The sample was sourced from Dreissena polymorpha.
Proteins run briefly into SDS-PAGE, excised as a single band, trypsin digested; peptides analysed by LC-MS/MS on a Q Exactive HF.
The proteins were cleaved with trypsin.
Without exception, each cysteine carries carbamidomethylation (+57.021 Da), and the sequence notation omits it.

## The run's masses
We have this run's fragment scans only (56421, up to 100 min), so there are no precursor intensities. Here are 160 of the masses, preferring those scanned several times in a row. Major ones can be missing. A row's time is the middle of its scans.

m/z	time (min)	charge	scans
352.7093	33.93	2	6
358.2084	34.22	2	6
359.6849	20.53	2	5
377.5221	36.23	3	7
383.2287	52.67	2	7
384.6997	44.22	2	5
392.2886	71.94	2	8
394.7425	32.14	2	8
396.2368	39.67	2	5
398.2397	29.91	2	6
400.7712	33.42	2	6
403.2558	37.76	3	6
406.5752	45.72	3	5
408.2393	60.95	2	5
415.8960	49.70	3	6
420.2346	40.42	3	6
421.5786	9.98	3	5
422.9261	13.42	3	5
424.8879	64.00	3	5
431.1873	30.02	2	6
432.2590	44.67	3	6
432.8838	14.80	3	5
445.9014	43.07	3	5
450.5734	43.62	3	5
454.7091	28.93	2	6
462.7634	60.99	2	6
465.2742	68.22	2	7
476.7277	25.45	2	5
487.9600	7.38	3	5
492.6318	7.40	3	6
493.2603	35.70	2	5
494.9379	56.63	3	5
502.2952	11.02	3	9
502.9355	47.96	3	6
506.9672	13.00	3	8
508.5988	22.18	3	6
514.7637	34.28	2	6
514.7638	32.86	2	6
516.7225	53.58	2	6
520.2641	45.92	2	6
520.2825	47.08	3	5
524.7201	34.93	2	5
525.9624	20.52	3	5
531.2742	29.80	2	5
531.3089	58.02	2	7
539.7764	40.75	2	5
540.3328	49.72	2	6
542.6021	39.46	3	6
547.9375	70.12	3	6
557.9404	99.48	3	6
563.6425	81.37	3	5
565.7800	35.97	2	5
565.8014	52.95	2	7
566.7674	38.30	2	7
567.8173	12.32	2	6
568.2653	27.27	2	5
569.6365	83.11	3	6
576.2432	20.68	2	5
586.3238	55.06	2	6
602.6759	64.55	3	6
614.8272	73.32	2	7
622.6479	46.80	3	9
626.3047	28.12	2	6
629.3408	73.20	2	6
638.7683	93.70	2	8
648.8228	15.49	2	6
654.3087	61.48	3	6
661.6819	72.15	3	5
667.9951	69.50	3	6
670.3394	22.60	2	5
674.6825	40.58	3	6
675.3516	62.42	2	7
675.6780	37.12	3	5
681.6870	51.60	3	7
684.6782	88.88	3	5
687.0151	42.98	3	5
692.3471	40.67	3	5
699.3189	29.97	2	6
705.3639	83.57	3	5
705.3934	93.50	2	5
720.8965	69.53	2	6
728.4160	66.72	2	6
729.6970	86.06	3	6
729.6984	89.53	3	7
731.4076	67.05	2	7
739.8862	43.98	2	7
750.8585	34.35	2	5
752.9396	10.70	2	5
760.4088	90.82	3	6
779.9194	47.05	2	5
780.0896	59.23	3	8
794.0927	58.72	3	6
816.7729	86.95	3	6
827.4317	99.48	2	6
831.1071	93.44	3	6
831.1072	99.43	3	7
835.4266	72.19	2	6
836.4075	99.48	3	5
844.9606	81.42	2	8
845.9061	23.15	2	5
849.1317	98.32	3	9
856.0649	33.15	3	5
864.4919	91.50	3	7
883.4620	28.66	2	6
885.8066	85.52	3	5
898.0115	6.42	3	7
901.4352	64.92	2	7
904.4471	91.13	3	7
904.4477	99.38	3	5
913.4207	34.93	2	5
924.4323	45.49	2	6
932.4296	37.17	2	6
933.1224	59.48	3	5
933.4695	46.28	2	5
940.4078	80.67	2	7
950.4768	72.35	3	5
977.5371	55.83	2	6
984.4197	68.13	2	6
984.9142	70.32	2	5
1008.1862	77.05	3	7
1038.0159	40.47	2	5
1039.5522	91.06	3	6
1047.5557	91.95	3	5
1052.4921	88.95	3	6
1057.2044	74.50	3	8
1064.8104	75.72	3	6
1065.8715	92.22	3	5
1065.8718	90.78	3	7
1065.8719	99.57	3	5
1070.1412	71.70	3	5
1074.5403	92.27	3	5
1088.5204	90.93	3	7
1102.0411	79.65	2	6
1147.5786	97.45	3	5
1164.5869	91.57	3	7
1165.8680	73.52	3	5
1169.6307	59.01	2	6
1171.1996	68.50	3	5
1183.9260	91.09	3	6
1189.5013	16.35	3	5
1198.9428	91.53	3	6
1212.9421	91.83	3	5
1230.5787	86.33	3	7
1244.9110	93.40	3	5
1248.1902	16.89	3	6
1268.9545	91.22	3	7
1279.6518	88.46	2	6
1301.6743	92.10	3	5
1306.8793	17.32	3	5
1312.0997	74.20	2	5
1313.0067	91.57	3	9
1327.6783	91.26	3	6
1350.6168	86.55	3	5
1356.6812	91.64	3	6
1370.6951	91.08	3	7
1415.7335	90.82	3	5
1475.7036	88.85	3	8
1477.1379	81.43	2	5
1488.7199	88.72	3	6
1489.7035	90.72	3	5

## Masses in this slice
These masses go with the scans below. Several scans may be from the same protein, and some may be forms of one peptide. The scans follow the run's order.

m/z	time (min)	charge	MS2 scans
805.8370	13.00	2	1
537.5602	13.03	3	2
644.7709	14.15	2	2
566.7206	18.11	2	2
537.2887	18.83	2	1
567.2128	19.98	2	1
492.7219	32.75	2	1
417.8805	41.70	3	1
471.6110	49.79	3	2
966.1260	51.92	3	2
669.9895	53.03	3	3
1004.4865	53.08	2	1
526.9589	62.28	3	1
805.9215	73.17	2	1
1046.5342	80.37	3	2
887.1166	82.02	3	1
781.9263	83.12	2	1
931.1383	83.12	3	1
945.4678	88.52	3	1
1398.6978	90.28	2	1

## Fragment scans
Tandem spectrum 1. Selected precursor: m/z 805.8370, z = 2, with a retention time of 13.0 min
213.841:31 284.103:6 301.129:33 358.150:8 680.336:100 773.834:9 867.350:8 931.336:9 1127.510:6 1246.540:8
Fragment annotation:
| m/z | ion |
|---|---|
| 680.336 | y6 |
| 301.129 | b2 |
| 358.150 | b3 |
| 931.336 | b8 |
| 1246.540 | y12-CH4SO |
| 773.834 | precursor-CH4SO²⁺ |
Plausible peptides:
* YHGHSM[Oxidation]SDPGTSYR | possible
From: pyruvate dehydrogenase (acetyl-transferring) (DPMN_043277, A0A9D4HXP1), if the peptide is right

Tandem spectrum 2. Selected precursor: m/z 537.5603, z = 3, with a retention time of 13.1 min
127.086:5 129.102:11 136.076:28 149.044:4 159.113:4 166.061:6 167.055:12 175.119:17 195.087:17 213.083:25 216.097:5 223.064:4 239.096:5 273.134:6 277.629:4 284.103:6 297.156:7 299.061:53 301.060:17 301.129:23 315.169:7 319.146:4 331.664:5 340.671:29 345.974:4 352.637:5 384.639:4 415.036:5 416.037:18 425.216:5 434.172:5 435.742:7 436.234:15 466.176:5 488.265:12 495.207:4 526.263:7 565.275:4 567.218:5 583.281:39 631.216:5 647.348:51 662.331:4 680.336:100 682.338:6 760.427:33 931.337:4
Fragment annotation:
| m/z | ion |
|---|---|
| 175.119 | y1 |
| 425.216 | y3 |
| 526.263 | y4 |
| 583.281 | y5 |
| 680.336 | y6 |
| 340.671 | y6²⁺ |
| 301.129 | b2 |
| 495.207 | b4 |
| 931.337 | b8 |
| 466.176 | b8²⁺ |
| 565.275 | y5-H2O |
| 662.331 | y6-H2O |
| 331.664 | y6-H2O²⁺ |
| 273.134 | a2 |
| 195.087 | internal HG |
| 136.076 | Y immonium |
Plausible peptides:
* YHGHSM[Oxidation]SDPGTSYR | confident
From: pyruvate dehydrogenase (acetyl-transferring) (DPMN_043277, A0A9D4HXP1)

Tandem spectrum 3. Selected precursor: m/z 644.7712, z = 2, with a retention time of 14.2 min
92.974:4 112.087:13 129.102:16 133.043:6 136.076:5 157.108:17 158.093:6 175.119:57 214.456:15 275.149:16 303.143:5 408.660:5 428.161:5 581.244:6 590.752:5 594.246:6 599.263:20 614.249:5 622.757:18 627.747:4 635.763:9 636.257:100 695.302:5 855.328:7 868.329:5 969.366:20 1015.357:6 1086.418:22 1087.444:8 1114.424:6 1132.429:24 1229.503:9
Fragment annotation:
| m/z | ion |
|---|---|
| 175.119 | y1 |
| 594.246 | y4 |
| 868.329 | y6 |
| 969.366 | y7 |
| 1132.429 | y8 |
| 581.244 | b4 |
| 695.302 | b5 |
| 855.328 | b6 |
| 428.161 | b6²⁺ |
| 1015.357 | b7 |
| 1114.424 | b8 |
| 157.108 | y1-H2O |
| 158.093 | y1-NH3 |
| 303.143 | b2-NH3 |
| 635.763 | precursor-H2O²⁺ |
| 636.257 | precursor-NH3²⁺ |
| 112.087 | R-NH3 immonium |
| 133.043 | C(cam) immonium |
| 136.076 | Y immonium |
Plausible peptides:
* RYTCNCCVR | confident
From: DUF4773 domain-containing protein (DPMN_036378, A0A9D4RLE8)

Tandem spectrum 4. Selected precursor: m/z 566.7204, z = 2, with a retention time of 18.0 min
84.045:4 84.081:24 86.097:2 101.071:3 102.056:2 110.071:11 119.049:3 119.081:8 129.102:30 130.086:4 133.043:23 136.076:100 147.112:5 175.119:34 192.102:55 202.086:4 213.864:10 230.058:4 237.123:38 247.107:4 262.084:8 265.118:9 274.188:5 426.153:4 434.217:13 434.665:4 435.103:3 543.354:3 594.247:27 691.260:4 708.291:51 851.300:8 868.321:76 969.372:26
Relative to scan 3, this peptide measures about 156.10 Da lighter. Recurring here: scan 3's y1, y4, y6 and y7.
Fragment annotation:
| m/z | ion |
|---|---|
| 175.119 | y1 |
| 274.188 | y2 |
| 434.217 | y3 |
| 594.247 | y4 |
| 708.291 | y5 |
| 868.321 | y6 |
| 434.665 | y6²⁺ |
| 969.372 | y7 |
| 265.118 | b2 |
| 691.260 | y5-NH3 |
| 851.300 | y6-NH3 |
| 426.153 | y6-NH3²⁺ |
| 247.107 | b2-H2O |
| 237.123 | a2 |
| 262.084 | internal TC |
| 133.043 | C(cam) immonium |
| 136.076 | Y immonium |
Plausible peptides:
* YTCNCCVR | confident
From: DUF4773 domain-containing protein (DPMN_036378, A0A9D4RLE8)

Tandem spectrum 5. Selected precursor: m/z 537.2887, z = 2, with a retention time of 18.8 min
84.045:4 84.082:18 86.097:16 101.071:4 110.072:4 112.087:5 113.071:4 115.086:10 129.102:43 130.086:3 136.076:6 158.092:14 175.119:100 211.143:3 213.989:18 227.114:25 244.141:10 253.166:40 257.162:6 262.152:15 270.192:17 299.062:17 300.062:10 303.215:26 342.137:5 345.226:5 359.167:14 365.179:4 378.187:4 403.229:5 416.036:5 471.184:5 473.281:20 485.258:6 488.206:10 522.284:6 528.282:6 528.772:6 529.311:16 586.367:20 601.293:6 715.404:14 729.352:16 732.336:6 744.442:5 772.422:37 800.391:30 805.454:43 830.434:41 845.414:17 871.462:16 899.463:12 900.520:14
Fragment annotation:
| m/z | ion |
|---|---|
| 175.119 | y1 |
| 345.226 | y3 |
| 473.281 | y4 |
| 586.367 | y5 |
| 715.404 | y6 |
| 830.434 | y7 |
| 244.141 | b2 |
| 359.167 | b3 |
| 488.206 | b4 |
| 601.293 | b5 |
| 729.352 | b6 |
| 365.179 | b6²⁺ |
| 800.391 | b7 |
| 899.463 | b8 |
| 158.092 | y1-NH3 |
| 257.162 | y2-NH3 |
| 485.258 | y8-NH3²⁺ |
| 227.114 | b2-NH3 |
| 342.137 | b3-NH3 |
| 471.184 | b4-NH3 |
| 871.462 | a8 |
| 528.282 | precursor-H2O²⁺ |
| 528.772 | precursor-NH3²⁺ |
| 84.045 | E-H2O immonium |
| 86.097 | L/I immonium |
| 101.071 | Q immonium |
| 112.087 | R-NH3 immonium |
Plausible peptides:
* SRDEIQAVR | confident
From: pyruvate dehydrogenase (acetyl-transferring) (DPMN_043277, A0A9D4HXP1)

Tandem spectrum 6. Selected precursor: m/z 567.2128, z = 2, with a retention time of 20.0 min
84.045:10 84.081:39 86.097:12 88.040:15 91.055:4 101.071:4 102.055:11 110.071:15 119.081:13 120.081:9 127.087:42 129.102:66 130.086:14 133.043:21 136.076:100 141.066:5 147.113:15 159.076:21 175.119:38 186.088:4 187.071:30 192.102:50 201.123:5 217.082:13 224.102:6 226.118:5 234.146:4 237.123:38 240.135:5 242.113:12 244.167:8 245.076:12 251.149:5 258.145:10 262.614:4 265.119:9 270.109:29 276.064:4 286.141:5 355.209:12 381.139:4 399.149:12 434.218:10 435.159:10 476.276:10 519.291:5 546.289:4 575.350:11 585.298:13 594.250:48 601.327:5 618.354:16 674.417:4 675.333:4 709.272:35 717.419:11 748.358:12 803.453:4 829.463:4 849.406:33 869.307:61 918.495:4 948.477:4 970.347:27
Against scan 4, this peptide measures about 0.98 Da heavier. Shared peaks include scan 4's b2, y1, y3 and y4. Moved by the same mass, divided by the ion's charge: scan 4's y5 to 709.272, y6 to 869.307, y6²⁺ to 435.159, y7 to 970.347.
Fragment annotation:
| m/z | ion |
|---|---|
| 175.119 | y1 |
| 434.218 | y3 |
| 594.250 | y4 |
| 709.272 | y5 |
| 869.307 | y6 |
| 435.159 | y6²⁺ |
| 970.347 | y7 |
| 265.119 | b2 |
| 237.123 | a2 |
| 133.043 | C(cam) immonium |
| 136.076 | Y immonium |
Plausible peptides:
* YTCN[Deamidated]CCVR | confident
From: DUF4773 domain-containing protein (DPMN_036378, A0A9D4RLE8)

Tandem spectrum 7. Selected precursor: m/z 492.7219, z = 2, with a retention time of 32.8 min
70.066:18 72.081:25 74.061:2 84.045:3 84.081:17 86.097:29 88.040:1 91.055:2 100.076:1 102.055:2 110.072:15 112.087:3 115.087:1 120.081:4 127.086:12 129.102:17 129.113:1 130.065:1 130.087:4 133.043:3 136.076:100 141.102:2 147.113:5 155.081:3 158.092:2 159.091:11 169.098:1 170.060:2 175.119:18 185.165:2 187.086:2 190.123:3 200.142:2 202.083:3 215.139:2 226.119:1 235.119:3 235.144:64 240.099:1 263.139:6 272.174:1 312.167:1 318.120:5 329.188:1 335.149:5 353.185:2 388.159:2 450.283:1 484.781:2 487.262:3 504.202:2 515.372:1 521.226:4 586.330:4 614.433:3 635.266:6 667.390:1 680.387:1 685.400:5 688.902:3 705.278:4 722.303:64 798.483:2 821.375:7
Fragment annotation:
| m/z | ion |
|---|---|
| 175.119 | y1 |
| 335.149 | y2 |
| 521.226 | y3 |
| 635.266 | y4 |
| 722.303 | y5 |
| 821.375 | y6 |
| 263.139 | b2 |
| 158.092 | y1-NH3 |
| 318.120 | y2-NH3 |
| 504.202 | y3-NH3 |
| 705.278 | y5-NH3 |
| 235.144 | a2 |
| 202.083 | internal SN |
| 388.159 | internal SNW |
| 72.081 | V immonium |
| 112.087 | R-NH3 immonium |
| 129.113 | R immonium |
| 133.043 | C(cam) immonium |
| 136.076 | Y immonium |
| 159.091 | W immonium |
Plausible peptides:
* YVSNWCR | confident
From: Innexin (inx, A0A9D4KCZ9)

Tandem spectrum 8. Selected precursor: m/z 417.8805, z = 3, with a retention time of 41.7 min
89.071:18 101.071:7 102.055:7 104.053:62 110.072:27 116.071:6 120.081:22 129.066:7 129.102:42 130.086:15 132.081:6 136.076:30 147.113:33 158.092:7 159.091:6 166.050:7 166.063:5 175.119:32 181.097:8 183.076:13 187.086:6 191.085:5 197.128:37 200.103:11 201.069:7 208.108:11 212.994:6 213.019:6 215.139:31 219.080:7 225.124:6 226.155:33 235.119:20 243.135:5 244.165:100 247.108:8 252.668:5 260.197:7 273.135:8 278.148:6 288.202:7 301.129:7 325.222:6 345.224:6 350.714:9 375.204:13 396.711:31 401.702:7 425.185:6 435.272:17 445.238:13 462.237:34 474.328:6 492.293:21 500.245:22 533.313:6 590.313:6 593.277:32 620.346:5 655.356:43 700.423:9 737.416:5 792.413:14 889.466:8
Fragment annotation:
| m/z | ion |
|---|---|
| 175.119 | y1 |
| 345.224 | y3 |
| 492.293 | y4 |
| 655.356 | y5 |
| 792.413 | y6 |
| 396.711 | y6²⁺ |
| 889.466 | y7 |
| 445.238 | y7²⁺ |
| 200.103 | b2 |
| 158.092 | y1-NH3 |
| 183.076 | b2-NH3 |
| 101.071 | Q immonium |
| 110.072 | H immonium |
| 120.081 | F immonium |
| 136.076 | Y immonium |
Plausible peptides:
* AQYPHYFAVR | confident
From: NADH dehydrogenase [ubiquinone] 1 beta subcomplex subunit 9 (DPMN_173401, A0A9D4IHJ2)

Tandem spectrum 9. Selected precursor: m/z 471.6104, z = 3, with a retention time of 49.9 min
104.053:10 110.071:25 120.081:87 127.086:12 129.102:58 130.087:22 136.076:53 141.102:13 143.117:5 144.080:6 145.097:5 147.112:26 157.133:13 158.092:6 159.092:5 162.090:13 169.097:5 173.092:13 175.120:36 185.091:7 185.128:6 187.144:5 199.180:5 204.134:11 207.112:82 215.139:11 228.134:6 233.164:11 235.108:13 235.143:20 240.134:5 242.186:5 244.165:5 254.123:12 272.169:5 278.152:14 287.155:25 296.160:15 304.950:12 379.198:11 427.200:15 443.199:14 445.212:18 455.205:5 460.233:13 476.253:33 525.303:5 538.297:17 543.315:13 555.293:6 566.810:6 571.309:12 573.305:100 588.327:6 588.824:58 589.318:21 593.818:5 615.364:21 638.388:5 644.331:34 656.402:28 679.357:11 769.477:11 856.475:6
Fragment annotation: none made
Plausible peptides: no peptide assigned

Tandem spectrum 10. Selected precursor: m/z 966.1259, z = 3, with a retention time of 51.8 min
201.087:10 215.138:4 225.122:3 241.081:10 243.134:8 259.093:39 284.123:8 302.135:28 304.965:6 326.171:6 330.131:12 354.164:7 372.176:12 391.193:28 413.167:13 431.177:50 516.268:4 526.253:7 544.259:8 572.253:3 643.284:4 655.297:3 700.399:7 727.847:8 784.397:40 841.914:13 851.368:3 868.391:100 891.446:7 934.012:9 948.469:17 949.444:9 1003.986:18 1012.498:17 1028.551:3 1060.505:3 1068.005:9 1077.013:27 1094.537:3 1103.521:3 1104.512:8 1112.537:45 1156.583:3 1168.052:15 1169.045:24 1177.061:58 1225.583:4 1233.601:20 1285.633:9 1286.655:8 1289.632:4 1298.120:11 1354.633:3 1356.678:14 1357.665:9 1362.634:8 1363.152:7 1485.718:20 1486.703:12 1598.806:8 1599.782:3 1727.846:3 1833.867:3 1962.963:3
Fragment annotation:
| m/z | ion |
|---|---|
| 391.193 | y3 |
| 643.284 | y5 |
| 868.391 | y7 |
| 727.847 | y12²⁺ |
| 784.397 | y13²⁺ |
| 841.914 | y14²⁺ |
| 891.446 | y15²⁺ |
| 948.469 | y16²⁺ |
| 1012.498 | y17²⁺ |
| 1077.013 | y18²⁺ |
| 1112.537 | y19²⁺ |
| 1177.061 | y20²⁺ |
| 1233.601 | y21²⁺ |
| 1298.120 | y22²⁺ |
| 1362.634 | y23²⁺ |
| 302.135 | b3 |
| 431.177 | b4 |
| 544.259 | b5 |
| 851.368 | y7-NH3 |
| 1003.986 | y17-NH3²⁺ |
| 1068.005 | y18-H2O²⁺ |
| 1103.521 | y19-H2O²⁺ |
| 1168.052 | y20-H2O²⁺ |
| 284.123 | b3-H2O |
| 413.167 | b4-H2O |
| 526.253 | b5-H2O |
| 655.297 | b6-H2O |
| 516.268 | a5 |
| 201.087 | internal AE |
| 215.138 | internal LT |
| 225.122 | internal EI-H2O |
| 241.081 | internal EE-H2O |
| 243.134 | internal EI |
| 259.093 | internal EE |
| 330.131 | internal AEE |
| 372.176 | internal EEI |
Plausible peptides:
* TAEEIEAEQNVDLTTLRDPQHDTDR | confident
From: Cytochrome b-c1 complex subunit Rieske, mitochondrial (DPMN_176716, A0A9D4E9Z3)

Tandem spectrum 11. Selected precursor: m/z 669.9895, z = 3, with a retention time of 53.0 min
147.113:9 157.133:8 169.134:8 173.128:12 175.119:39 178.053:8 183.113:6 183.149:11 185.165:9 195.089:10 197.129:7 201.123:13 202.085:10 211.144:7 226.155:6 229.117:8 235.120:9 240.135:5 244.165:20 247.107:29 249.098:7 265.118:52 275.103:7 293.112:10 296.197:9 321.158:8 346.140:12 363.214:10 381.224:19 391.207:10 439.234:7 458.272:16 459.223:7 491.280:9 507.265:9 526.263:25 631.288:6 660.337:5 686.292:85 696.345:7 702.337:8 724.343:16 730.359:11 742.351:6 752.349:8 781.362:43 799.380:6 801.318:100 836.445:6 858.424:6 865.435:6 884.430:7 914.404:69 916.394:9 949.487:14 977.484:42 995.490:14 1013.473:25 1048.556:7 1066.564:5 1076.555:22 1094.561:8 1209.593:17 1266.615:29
Fragment annotation:
| m/z | ion |
|---|---|
| 175.119 | y1 |
| 439.234 | y3 |
| 526.263 | y4 |
| 686.292 | y5 |
| 801.318 | y6 |
| 914.404 | y7 |
| 1013.473 | y8 |
| 1209.593 | y10 |
| 1266.615 | y11 |
| 702.337 | y12²⁺ |
| 858.424 | y15²⁺ |
| 293.112 | b2 |
| 742.351 | b6 |
| 799.380 | b7 |
| 995.490 | b9 |
| 1094.561 | b10 |
| 321.158 | y2-NH3 |
| 275.103 | b2-H2O |
| 346.140 | b3-H2O |
| 459.223 | b4-H2O |
| 724.343 | b6-H2O |
| 781.362 | b7-H2O |
| 977.484 | b9-H2O |
| 1076.555 | b10-H2O |
| 265.118 | a2 |
| 1066.564 | a10 |
| 169.134 | internal PV-CO |
| 195.089 | internal HG |
| 197.129 | internal PV |
| 201.123 | internal ID-CO |
| 229.117 | internal ID |
| 296.197 | internal PVV |
| 391.207 | internal HGPV |
Plausible peptides:
* EYALQHGPVVIDCSTYR | confident
From: pyruvate dehydrogenase (acetyl-transferring) (DPMN_043277, A0A9D4HXP1)

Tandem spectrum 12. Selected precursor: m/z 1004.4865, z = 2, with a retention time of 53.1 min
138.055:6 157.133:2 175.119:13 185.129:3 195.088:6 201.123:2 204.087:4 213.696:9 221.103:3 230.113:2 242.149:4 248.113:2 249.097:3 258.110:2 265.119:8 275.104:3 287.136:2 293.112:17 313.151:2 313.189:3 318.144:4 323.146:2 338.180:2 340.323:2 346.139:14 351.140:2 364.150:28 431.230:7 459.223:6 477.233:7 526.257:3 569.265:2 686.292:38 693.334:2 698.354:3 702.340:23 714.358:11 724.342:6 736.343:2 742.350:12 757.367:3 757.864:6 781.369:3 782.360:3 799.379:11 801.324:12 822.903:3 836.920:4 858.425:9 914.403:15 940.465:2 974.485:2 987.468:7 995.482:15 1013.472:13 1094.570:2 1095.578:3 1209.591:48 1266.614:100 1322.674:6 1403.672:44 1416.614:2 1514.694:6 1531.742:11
Same neutral mass as scan 11, in a different charge state and at about the same time. Recurring here: that scan's y5, y6, y7, y8, y10, y11, y12²⁺ and y15²⁺.
Fragment annotation:
| m/z | ion |
|---|---|
| 175.119 | y1 |
| 338.180 | y2 |
| 526.257 | y4 |
| 686.292 | y5 |
| 801.324 | y6 |
| 914.403 | y7 |
| 1013.472 | y8 |
| 1209.591 | y10 |
| 1266.614 | y11 |
| 1403.672 | y12 |
| 702.340 | y12²⁺ |
| 1531.742 | y13 |
| 822.903 | y14²⁺ |
| 858.425 | y15²⁺ |
| 293.112 | b2 |
| 364.150 | b3 |
| 477.233 | b4 |
| 742.350 | b6 |
| 799.379 | b7 |
| 995.482 | b9 |
| 1094.570 | b10 |
| 1322.674 | b12 |
| 693.334 | y12-H2O²⁺ |
| 1514.694 | y13-NH3 |
| 757.367 | y13-H2O²⁺ |
| 757.864 | y13-NH3²⁺ |
| 275.104 | b2-H2O |
| 346.139 | b3-H2O |
| 459.223 | b4-H2O |
| 724.342 | b6-H2O |
| 781.369 | b7-H2O |
| 265.119 | a2 |
| 714.358 | a6 |
| 157.133 | internal AL-CO |
| 185.129 | internal AL |
| 195.088 | internal HG |
| 242.149 | internal LQ |
| 313.189 | internal ALQ |
| 323.146 | internal QHG |
| 1095.578 | b10 M+1 |
Plausible peptides:
* EYALQHGPVVIDCSTYR | confident
From: pyruvate dehydrogenase (acetyl-transferring) (DPMN_043277, A0A9D4HXP1)

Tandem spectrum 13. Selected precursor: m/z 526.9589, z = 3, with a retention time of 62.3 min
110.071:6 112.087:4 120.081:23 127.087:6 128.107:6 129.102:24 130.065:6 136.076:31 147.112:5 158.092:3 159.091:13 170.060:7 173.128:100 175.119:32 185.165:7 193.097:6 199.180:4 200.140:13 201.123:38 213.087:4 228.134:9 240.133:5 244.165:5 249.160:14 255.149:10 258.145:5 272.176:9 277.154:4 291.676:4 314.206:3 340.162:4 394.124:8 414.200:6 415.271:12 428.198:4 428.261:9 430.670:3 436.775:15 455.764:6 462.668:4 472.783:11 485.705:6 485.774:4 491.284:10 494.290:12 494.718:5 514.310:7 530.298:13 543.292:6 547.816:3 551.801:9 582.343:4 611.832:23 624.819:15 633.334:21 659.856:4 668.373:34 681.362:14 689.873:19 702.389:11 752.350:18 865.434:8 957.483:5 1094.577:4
Fragment annotation:
| m/z | ion |
|---|---|
| 175.119 | y1 |
| 436.775 | y7²⁺ |
| 494.290 | y8²⁺ |
| 551.801 | y9²⁺ |
| 633.334 | y10²⁺ |
| 689.873 | y11²⁺ |
| 201.123 | b2 |
| 314.206 | b3 |
| 158.092 | y1-NH3 |
| 514.310 | y4-NH3 |
| 428.261 | y7-NH3²⁺ |
| 485.774 | y8-NH3²⁺ |
| 543.292 | y9-NH3²⁺ |
| 681.362 | y11-NH3²⁺ |
| 173.128 | a2 |
| 249.160 | internal LY-CO |
| 277.154 | internal LY |
| 394.124 | internal YDD |
| 112.087 | R-NH3 immonium |
| 136.076 | Y immonium |
Plausible peptides:
* SLLYDDVAK[Carbamyl]SLRR | likely
From: Uncharacterized protein (DPMN_101512, A0A9D4RA48), if the peptide is right

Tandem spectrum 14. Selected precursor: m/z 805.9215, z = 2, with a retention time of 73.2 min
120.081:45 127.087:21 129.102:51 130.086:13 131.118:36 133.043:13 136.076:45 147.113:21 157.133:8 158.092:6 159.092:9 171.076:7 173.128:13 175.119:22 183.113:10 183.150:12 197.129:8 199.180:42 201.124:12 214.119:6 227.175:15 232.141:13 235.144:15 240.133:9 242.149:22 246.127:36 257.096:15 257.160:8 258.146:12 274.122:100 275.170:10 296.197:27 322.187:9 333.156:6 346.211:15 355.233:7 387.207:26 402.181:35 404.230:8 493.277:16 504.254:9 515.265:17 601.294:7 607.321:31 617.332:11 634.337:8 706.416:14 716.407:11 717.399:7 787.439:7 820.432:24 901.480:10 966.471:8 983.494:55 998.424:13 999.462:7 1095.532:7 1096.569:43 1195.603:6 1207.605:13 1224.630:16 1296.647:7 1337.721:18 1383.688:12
Fragment annotation:
| m/z | ion |
|---|---|
| 147.113 | y1 |
| 275.170 | y2 |
| 346.211 | y3 |
| 493.277 | y4 |
| 607.321 | y5 |
| 820.432 | y7 |
| 983.494 | y8 |
| 1096.569 | y9 |
| 1224.630 | y10 |
| 1337.721 | y11 |
| 274.122 | b2 |
| 387.207 | b3 |
| 515.265 | b4 |
| 129.102 | y1-H2O |
| 130.086 | y1-NH3 |
| 257.160 | y2-H2O |
| 258.146 | y2-NH3 |
| 966.471 | y8-NH3 |
| 1207.605 | y10-NH3 |
| 246.127 | a2 |
| 214.119 | internal NV |
| 242.149 | internal LQ |
| 333.156 | internal NFA |
| 355.233 | internal LQI |
| 402.181 | internal CLQ |
| 120.081 | F immonium |
| 133.043 | C(cam) immonium |
| 136.076 | Y immonium |
Plausible peptides:
* ICLQIYNVNFAQK | confident
From: DUF4773 domain-containing protein (DPMN_036378, A0A9D4RLE8)

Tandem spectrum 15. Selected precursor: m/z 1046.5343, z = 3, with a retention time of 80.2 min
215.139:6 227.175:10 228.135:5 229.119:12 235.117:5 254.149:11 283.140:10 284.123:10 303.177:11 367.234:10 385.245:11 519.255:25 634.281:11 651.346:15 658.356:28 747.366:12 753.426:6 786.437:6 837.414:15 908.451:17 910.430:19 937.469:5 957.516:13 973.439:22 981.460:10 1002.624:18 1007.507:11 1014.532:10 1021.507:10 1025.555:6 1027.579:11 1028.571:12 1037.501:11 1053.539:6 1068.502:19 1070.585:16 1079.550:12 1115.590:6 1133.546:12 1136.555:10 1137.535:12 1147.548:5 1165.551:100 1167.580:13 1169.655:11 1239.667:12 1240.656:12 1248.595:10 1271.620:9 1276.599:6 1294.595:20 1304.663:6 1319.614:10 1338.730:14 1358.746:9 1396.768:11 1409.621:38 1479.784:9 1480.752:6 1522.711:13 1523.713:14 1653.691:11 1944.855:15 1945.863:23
Fragment annotation: none made
Plausible peptides: no reliable match

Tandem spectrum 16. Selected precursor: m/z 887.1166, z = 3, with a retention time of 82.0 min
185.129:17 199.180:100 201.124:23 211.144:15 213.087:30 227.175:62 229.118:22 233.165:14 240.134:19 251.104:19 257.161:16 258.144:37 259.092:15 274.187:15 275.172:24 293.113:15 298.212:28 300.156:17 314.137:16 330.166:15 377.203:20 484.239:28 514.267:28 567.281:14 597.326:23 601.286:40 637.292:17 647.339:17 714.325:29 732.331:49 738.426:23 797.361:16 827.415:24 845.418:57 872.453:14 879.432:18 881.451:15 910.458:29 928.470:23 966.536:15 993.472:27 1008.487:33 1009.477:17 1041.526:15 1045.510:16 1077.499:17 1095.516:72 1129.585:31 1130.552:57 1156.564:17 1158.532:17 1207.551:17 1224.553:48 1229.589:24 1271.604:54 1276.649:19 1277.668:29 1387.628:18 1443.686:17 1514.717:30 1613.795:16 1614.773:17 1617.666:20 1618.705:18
Fragment annotation:
| m/z | ion |
|---|---|
| 275.172 | y2 |
| 647.339 | y6 |
| 879.432 | y8 |
| 993.472 | y9 |
| 1229.589 | y11 |
| 1443.686 | y13 |
| 1514.717 | y14 |
| 1613.795 | y15 |
| 1045.510 | y19²⁺ |
| 227.175 | b2 |
| 298.212 | b3 |
| 257.161 | y2-H2O |
| 258.144 | y2-NH3 |
| 928.470 | y17-H2O²⁺ |
| 199.180 | a2 |
| 881.451 | precursor-NH3³⁺ |
| 330.166 | internal SEL |
Plausible peptides:
* LIAANSSELFVADVVHNMTGTVDQK | probable
From: Innexin (inx, A0A9D4KCZ9)

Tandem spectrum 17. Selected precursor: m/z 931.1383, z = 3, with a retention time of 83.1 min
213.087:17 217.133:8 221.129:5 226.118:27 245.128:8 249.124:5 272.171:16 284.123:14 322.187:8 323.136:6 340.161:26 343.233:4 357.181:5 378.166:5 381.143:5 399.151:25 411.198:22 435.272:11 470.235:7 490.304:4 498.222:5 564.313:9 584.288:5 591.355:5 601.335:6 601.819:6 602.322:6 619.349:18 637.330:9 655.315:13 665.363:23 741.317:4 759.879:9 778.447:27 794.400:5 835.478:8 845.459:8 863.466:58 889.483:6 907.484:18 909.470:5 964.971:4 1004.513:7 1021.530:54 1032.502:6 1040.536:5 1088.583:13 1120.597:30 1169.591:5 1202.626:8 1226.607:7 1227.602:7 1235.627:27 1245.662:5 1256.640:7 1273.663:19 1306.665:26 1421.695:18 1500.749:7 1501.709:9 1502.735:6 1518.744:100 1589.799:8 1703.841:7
Fragment annotation:
| m/z | ion |
|---|---|
| 322.187 | y2 |
| 435.272 | y3 |
| 564.313 | y4 |
| 665.363 | y5 |
| 778.447 | y6 |
| 907.484 | y7 |
| 1021.530 | y8 |
| 1120.597 | y9 |
| 1235.627 | y10 |
| 1306.665 | y11 |
| 1421.695 | y12 |
| 1518.744 | y13 |
| 759.879 | y13²⁺ |
| 1589.799 | y14 |
| 1703.841 | y15 |
| 964.971 | y17²⁺ |
| 343.233 | b3 |
| 490.304 | b4 |
| 619.349 | b5 |
| 863.466 | b7 |
| 1088.583 | b9 |
| 1202.626 | b10 |
| 601.819 | b10²⁺ |
| 1273.663 | b11 |
| 637.330 | b11²⁺ |
| 889.483 | y7-H2O |
| 1004.513 | y8-NH3 |
| 1500.749 | y13-H2O |
| 1501.709 | y13-NH3 |
| 601.335 | b5-H2O |
| 602.322 | b5-NH3 |
| 845.459 | b7-H2O |
| 1256.640 | b11-NH3 |
| 1226.607 | b22-H2O²⁺ |
| 591.355 | a5 |
| 835.478 | a7 |
| 1245.662 | a11 |
| 213.087 | internal PD |
| 217.133 | internal PF-CO |
| 221.129 | internal TF-CO |
| 226.118 | internal PQ |
| 245.128 | internal PF |
| 249.124 | internal TF |
| 284.123 | internal APD |
| 340.161 | internal PQN |
| 378.166 | internal TFE |
| 399.151 | internal PDAD |
| 411.198 | internal PQNA |
| 498.222 | internal PDADV |
Plausible peptides:
* KLTFEPFPQNAPDADVNELTELFR | confident
From: DUF4773 domain-containing protein (DPMN_036378, A0A9D4RLE8)

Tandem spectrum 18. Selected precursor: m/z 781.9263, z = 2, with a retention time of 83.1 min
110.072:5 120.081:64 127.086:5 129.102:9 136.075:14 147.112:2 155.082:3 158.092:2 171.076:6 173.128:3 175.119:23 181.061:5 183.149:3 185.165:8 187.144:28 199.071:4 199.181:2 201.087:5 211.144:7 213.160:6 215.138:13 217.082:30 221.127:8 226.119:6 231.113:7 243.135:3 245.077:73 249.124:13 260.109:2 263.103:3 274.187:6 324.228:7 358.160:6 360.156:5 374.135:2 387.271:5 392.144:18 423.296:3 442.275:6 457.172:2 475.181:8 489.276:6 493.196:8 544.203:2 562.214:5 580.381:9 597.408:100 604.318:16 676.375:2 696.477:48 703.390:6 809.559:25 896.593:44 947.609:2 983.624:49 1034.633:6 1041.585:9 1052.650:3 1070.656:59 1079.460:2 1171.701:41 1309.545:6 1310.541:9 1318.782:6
Fragment annotation:
| m/z | ion |
|---|---|
| 175.119 | y1 |
| 274.187 | y2 |
| 387.271 | y3 |
| 597.408 | y5 |
| 696.477 | y6 |
| 809.559 | y7 |
| 896.593 | y8 |
| 983.624 | y9 |
| 1070.656 | y10 |
| 1171.701 | y11 |
| 1318.782 | y12 |
| 245.077 | b2 |
| 392.144 | b3 |
| 493.196 | b4 |
| 158.092 | y1-NH3 |
| 580.381 | y5-NH3 |
| 1052.650 | y10-H2O |
| 374.135 | b3-H2O |
| 475.181 | b4-H2O |
| 562.214 | b5-H2O |
| 217.082 | a2 |
| 183.149 | internal PL-CO |
| 185.165 | internal LV-CO |
| 211.144 | internal PL |
| 213.160 | internal LV |
| 221.127 | internal FT-CO |
| 231.113 | internal FT-H2O |
| 249.124 | internal FT |
| 324.228 | internal PLL |
| 423.296 | internal LVPL |
| 120.081 | F immonium |
Plausible peptides:
* DEFTSSSLVPLLVR | confident
From: Innexin (inx, A0A9D4KCZ9)

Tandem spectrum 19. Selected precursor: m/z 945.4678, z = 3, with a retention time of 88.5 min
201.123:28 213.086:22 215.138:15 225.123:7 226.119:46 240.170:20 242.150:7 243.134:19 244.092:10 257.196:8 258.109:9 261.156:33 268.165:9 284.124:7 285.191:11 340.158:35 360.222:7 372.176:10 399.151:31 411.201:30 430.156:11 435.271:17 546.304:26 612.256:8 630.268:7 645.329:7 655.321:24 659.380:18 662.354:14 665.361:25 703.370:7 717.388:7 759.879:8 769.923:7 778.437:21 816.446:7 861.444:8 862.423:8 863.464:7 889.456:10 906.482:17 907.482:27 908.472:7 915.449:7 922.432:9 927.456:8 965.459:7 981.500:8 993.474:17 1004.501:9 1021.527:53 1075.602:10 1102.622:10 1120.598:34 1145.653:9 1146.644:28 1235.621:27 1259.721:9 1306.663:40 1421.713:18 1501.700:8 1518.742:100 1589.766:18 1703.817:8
Against scan 17, this peptide measures about 42.99 Da heavier. Shared peaks include that scan's y9, y10, y11, y12, y13, y13²⁺, y14 and y15.
Fragment annotation:
| m/z | ion |
|---|---|
| 435.271 | y3 |
| 665.361 | y5 |
| 778.437 | y6 |
| 907.482 | y7 |
| 1021.527 | y8 |
| 1120.598 | y9 |
| 1235.621 | y10 |
| 1306.663 | y11 |
| 1421.713 | y12 |
| 1518.742 | y13 |
| 759.879 | y13²⁺ |
| 1589.766 | y14 |
| 1703.817 | y15 |
| 285.191 | b2 |
| 662.354 | b5 |
| 906.482 | b7 |
| 546.304 | y4-H2O |
| 1004.501 | y8-NH3 |
| 1501.700 | y13-NH3 |
| 268.165 | b2-NH3 |
| 645.329 | b5-NH3 |
| 889.456 | b7-NH3 |
| 257.196 | a2 |
| 213.086 | internal PD |
| 215.138 | internal LT |
| 225.123 | internal EL-H2O |
| 226.119 | internal PQ |
| 243.134 | internal EL |
| 244.092 | internal NE |
| 284.124 | internal APD |
| 340.158 | internal PQN |
| 399.151 | internal PDAD |
| 411.201 | internal PQNA |
| 655.321 | internal PFPQNA |
Plausible peptides:
* K[Carbamyl]LTFEPFPQNAPDADVNELTELFR | possible
* [Carbamyl]-KLTFEPFPQNAPDADVNELTELFR | unlikely
From: DUF4773 domain-containing protein (DPMN_036378, A0A9D4RLE8)

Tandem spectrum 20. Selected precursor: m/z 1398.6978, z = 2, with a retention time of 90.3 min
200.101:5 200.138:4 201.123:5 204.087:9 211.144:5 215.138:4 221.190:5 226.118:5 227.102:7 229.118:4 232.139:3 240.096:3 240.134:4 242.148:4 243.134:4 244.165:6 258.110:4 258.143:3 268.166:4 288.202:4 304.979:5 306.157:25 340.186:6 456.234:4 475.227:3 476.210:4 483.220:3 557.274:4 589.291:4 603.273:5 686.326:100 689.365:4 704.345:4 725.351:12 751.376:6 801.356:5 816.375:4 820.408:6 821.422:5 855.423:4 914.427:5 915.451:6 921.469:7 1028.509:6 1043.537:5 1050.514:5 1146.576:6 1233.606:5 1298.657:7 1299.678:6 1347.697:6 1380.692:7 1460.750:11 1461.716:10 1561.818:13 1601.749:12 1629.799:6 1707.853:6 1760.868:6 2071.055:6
Fragment annotation:
| m/z | ion |
|---|---|
| 306.157 | y2 |
| 686.326 | y6 |
| 801.356 | y7 |
| 914.427 | y8 |
| 2071.055 | y18 |
| 1298.657 | y23²⁺ |
| 200.101 | b2 |
| 483.220 | b5 |
| 725.351 | b7 |
| 340.186 | internal PEL |
Plausible peptides:
* AQADPELPLEELYN[Deamidated]AIIIDPPADMR isolated at M+1 | likely
From: pyruvate dehydrogenase (acetyl-transferring) (DPMN_043277, A0A9D4HXP1), if the peptide is right

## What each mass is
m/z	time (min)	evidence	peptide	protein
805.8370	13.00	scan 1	YHGHSM[Oxidation]SDPGTSYR (uncertain)	pyruvate dehydrogenase (acetyl-transferring) (A0A9D4HXP1), if the peptide is right
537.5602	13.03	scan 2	YHGHSM[Oxidation]SDPGTSYR	pyruvate dehydrogenase (acetyl-transferring) (A0A9D4HXP1)
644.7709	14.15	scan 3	RYTCNCCVR	DUF4773 domain-containing protein (A0A9D4RLE8)
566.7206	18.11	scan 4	YTCNCCVR	DUF4773 domain-containing protein (A0A9D4RLE8)
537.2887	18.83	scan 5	SRDEIQAVR	pyruvate dehydrogenase (acetyl-transferring) (A0A9D4HXP1)
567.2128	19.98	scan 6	YTCN[Deamidated]CCVR	DUF4773 domain-containing protein (A0A9D4RLE8)
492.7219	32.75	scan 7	YVSNWCR	inx
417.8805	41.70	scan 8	AQYPHYFAVR	NADH dehydrogenase [ubiquinone] 1 beta subcomplex subunit 9 (A0A9D4IHJ2)
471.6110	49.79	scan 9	not assigned	-
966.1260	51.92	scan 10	TAEEIEAEQNVDLTTLRDPQHDTDR	Cytochrome b-c1 complex subunit Rieske, mitochondrial (A0A9D4E9Z3)
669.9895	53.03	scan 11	EYALQHGPVVIDCSTYR	pyruvate dehydrogenase (acetyl-transferring) (A0A9D4HXP1)
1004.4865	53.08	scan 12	EYALQHGPVVIDCSTYR	pyruvate dehydrogenase (acetyl-transferring) (A0A9D4HXP1)
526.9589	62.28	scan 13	SLLYDDVAK[Carbamyl]SLRR (uncertain)	Uncharacterized protein (A0A9D4RA48), if the peptide is right
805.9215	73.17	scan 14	ICLQIYNVNFAQK	DUF4773 domain-containing protein (A0A9D4RLE8)
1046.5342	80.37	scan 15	not assigned	-
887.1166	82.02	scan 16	LIAANSSELFVADVVHNMTGTVDQK	inx
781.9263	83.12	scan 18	DEFTSSSLVPLLVR	inx
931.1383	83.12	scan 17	KLTFEPFPQNAPDADVNELTELFR	DUF4773 domain-containing protein (A0A9D4RLE8)
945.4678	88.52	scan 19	K[Carbamyl]LTFEPFPQNAPDADVNELTELFR (site uncertain)	DUF4773 domain-containing protein (A0A9D4RLE8)
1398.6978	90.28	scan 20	AQADPELPLEELYN[Deamidated]AIIIDPPADMR isolated at M+1 (uncertain)	pyruvate dehydrogenase (acetyl-transferring) (A0A9D4HXP1), if the peptide is right

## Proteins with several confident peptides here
- Scans 2, 5, 11 and 12: 3 peptides of pyruvate dehydrogenase (acetyl-transferring) (DPMN_043277, A0A9D4HXP1). These scans cover residues 168-207 of its 287 residues. Scans 1 and 20 may belong here too.
- Scans 3, 4, 6, 14, 17 and 19: 4 peptides of DUF4773 domain-containing protein (DPMN_036378, A0A9D4RLE8). These scans cover residues 100-108, 176-188 and 235-258 of its 267 residues.
- Scans 7, 16 and 18: 3 peptides of Innexin (inx, A0A9D4KCZ9). These scans cover residues 83-96, 175-181 and 356-380 of its 391 residues.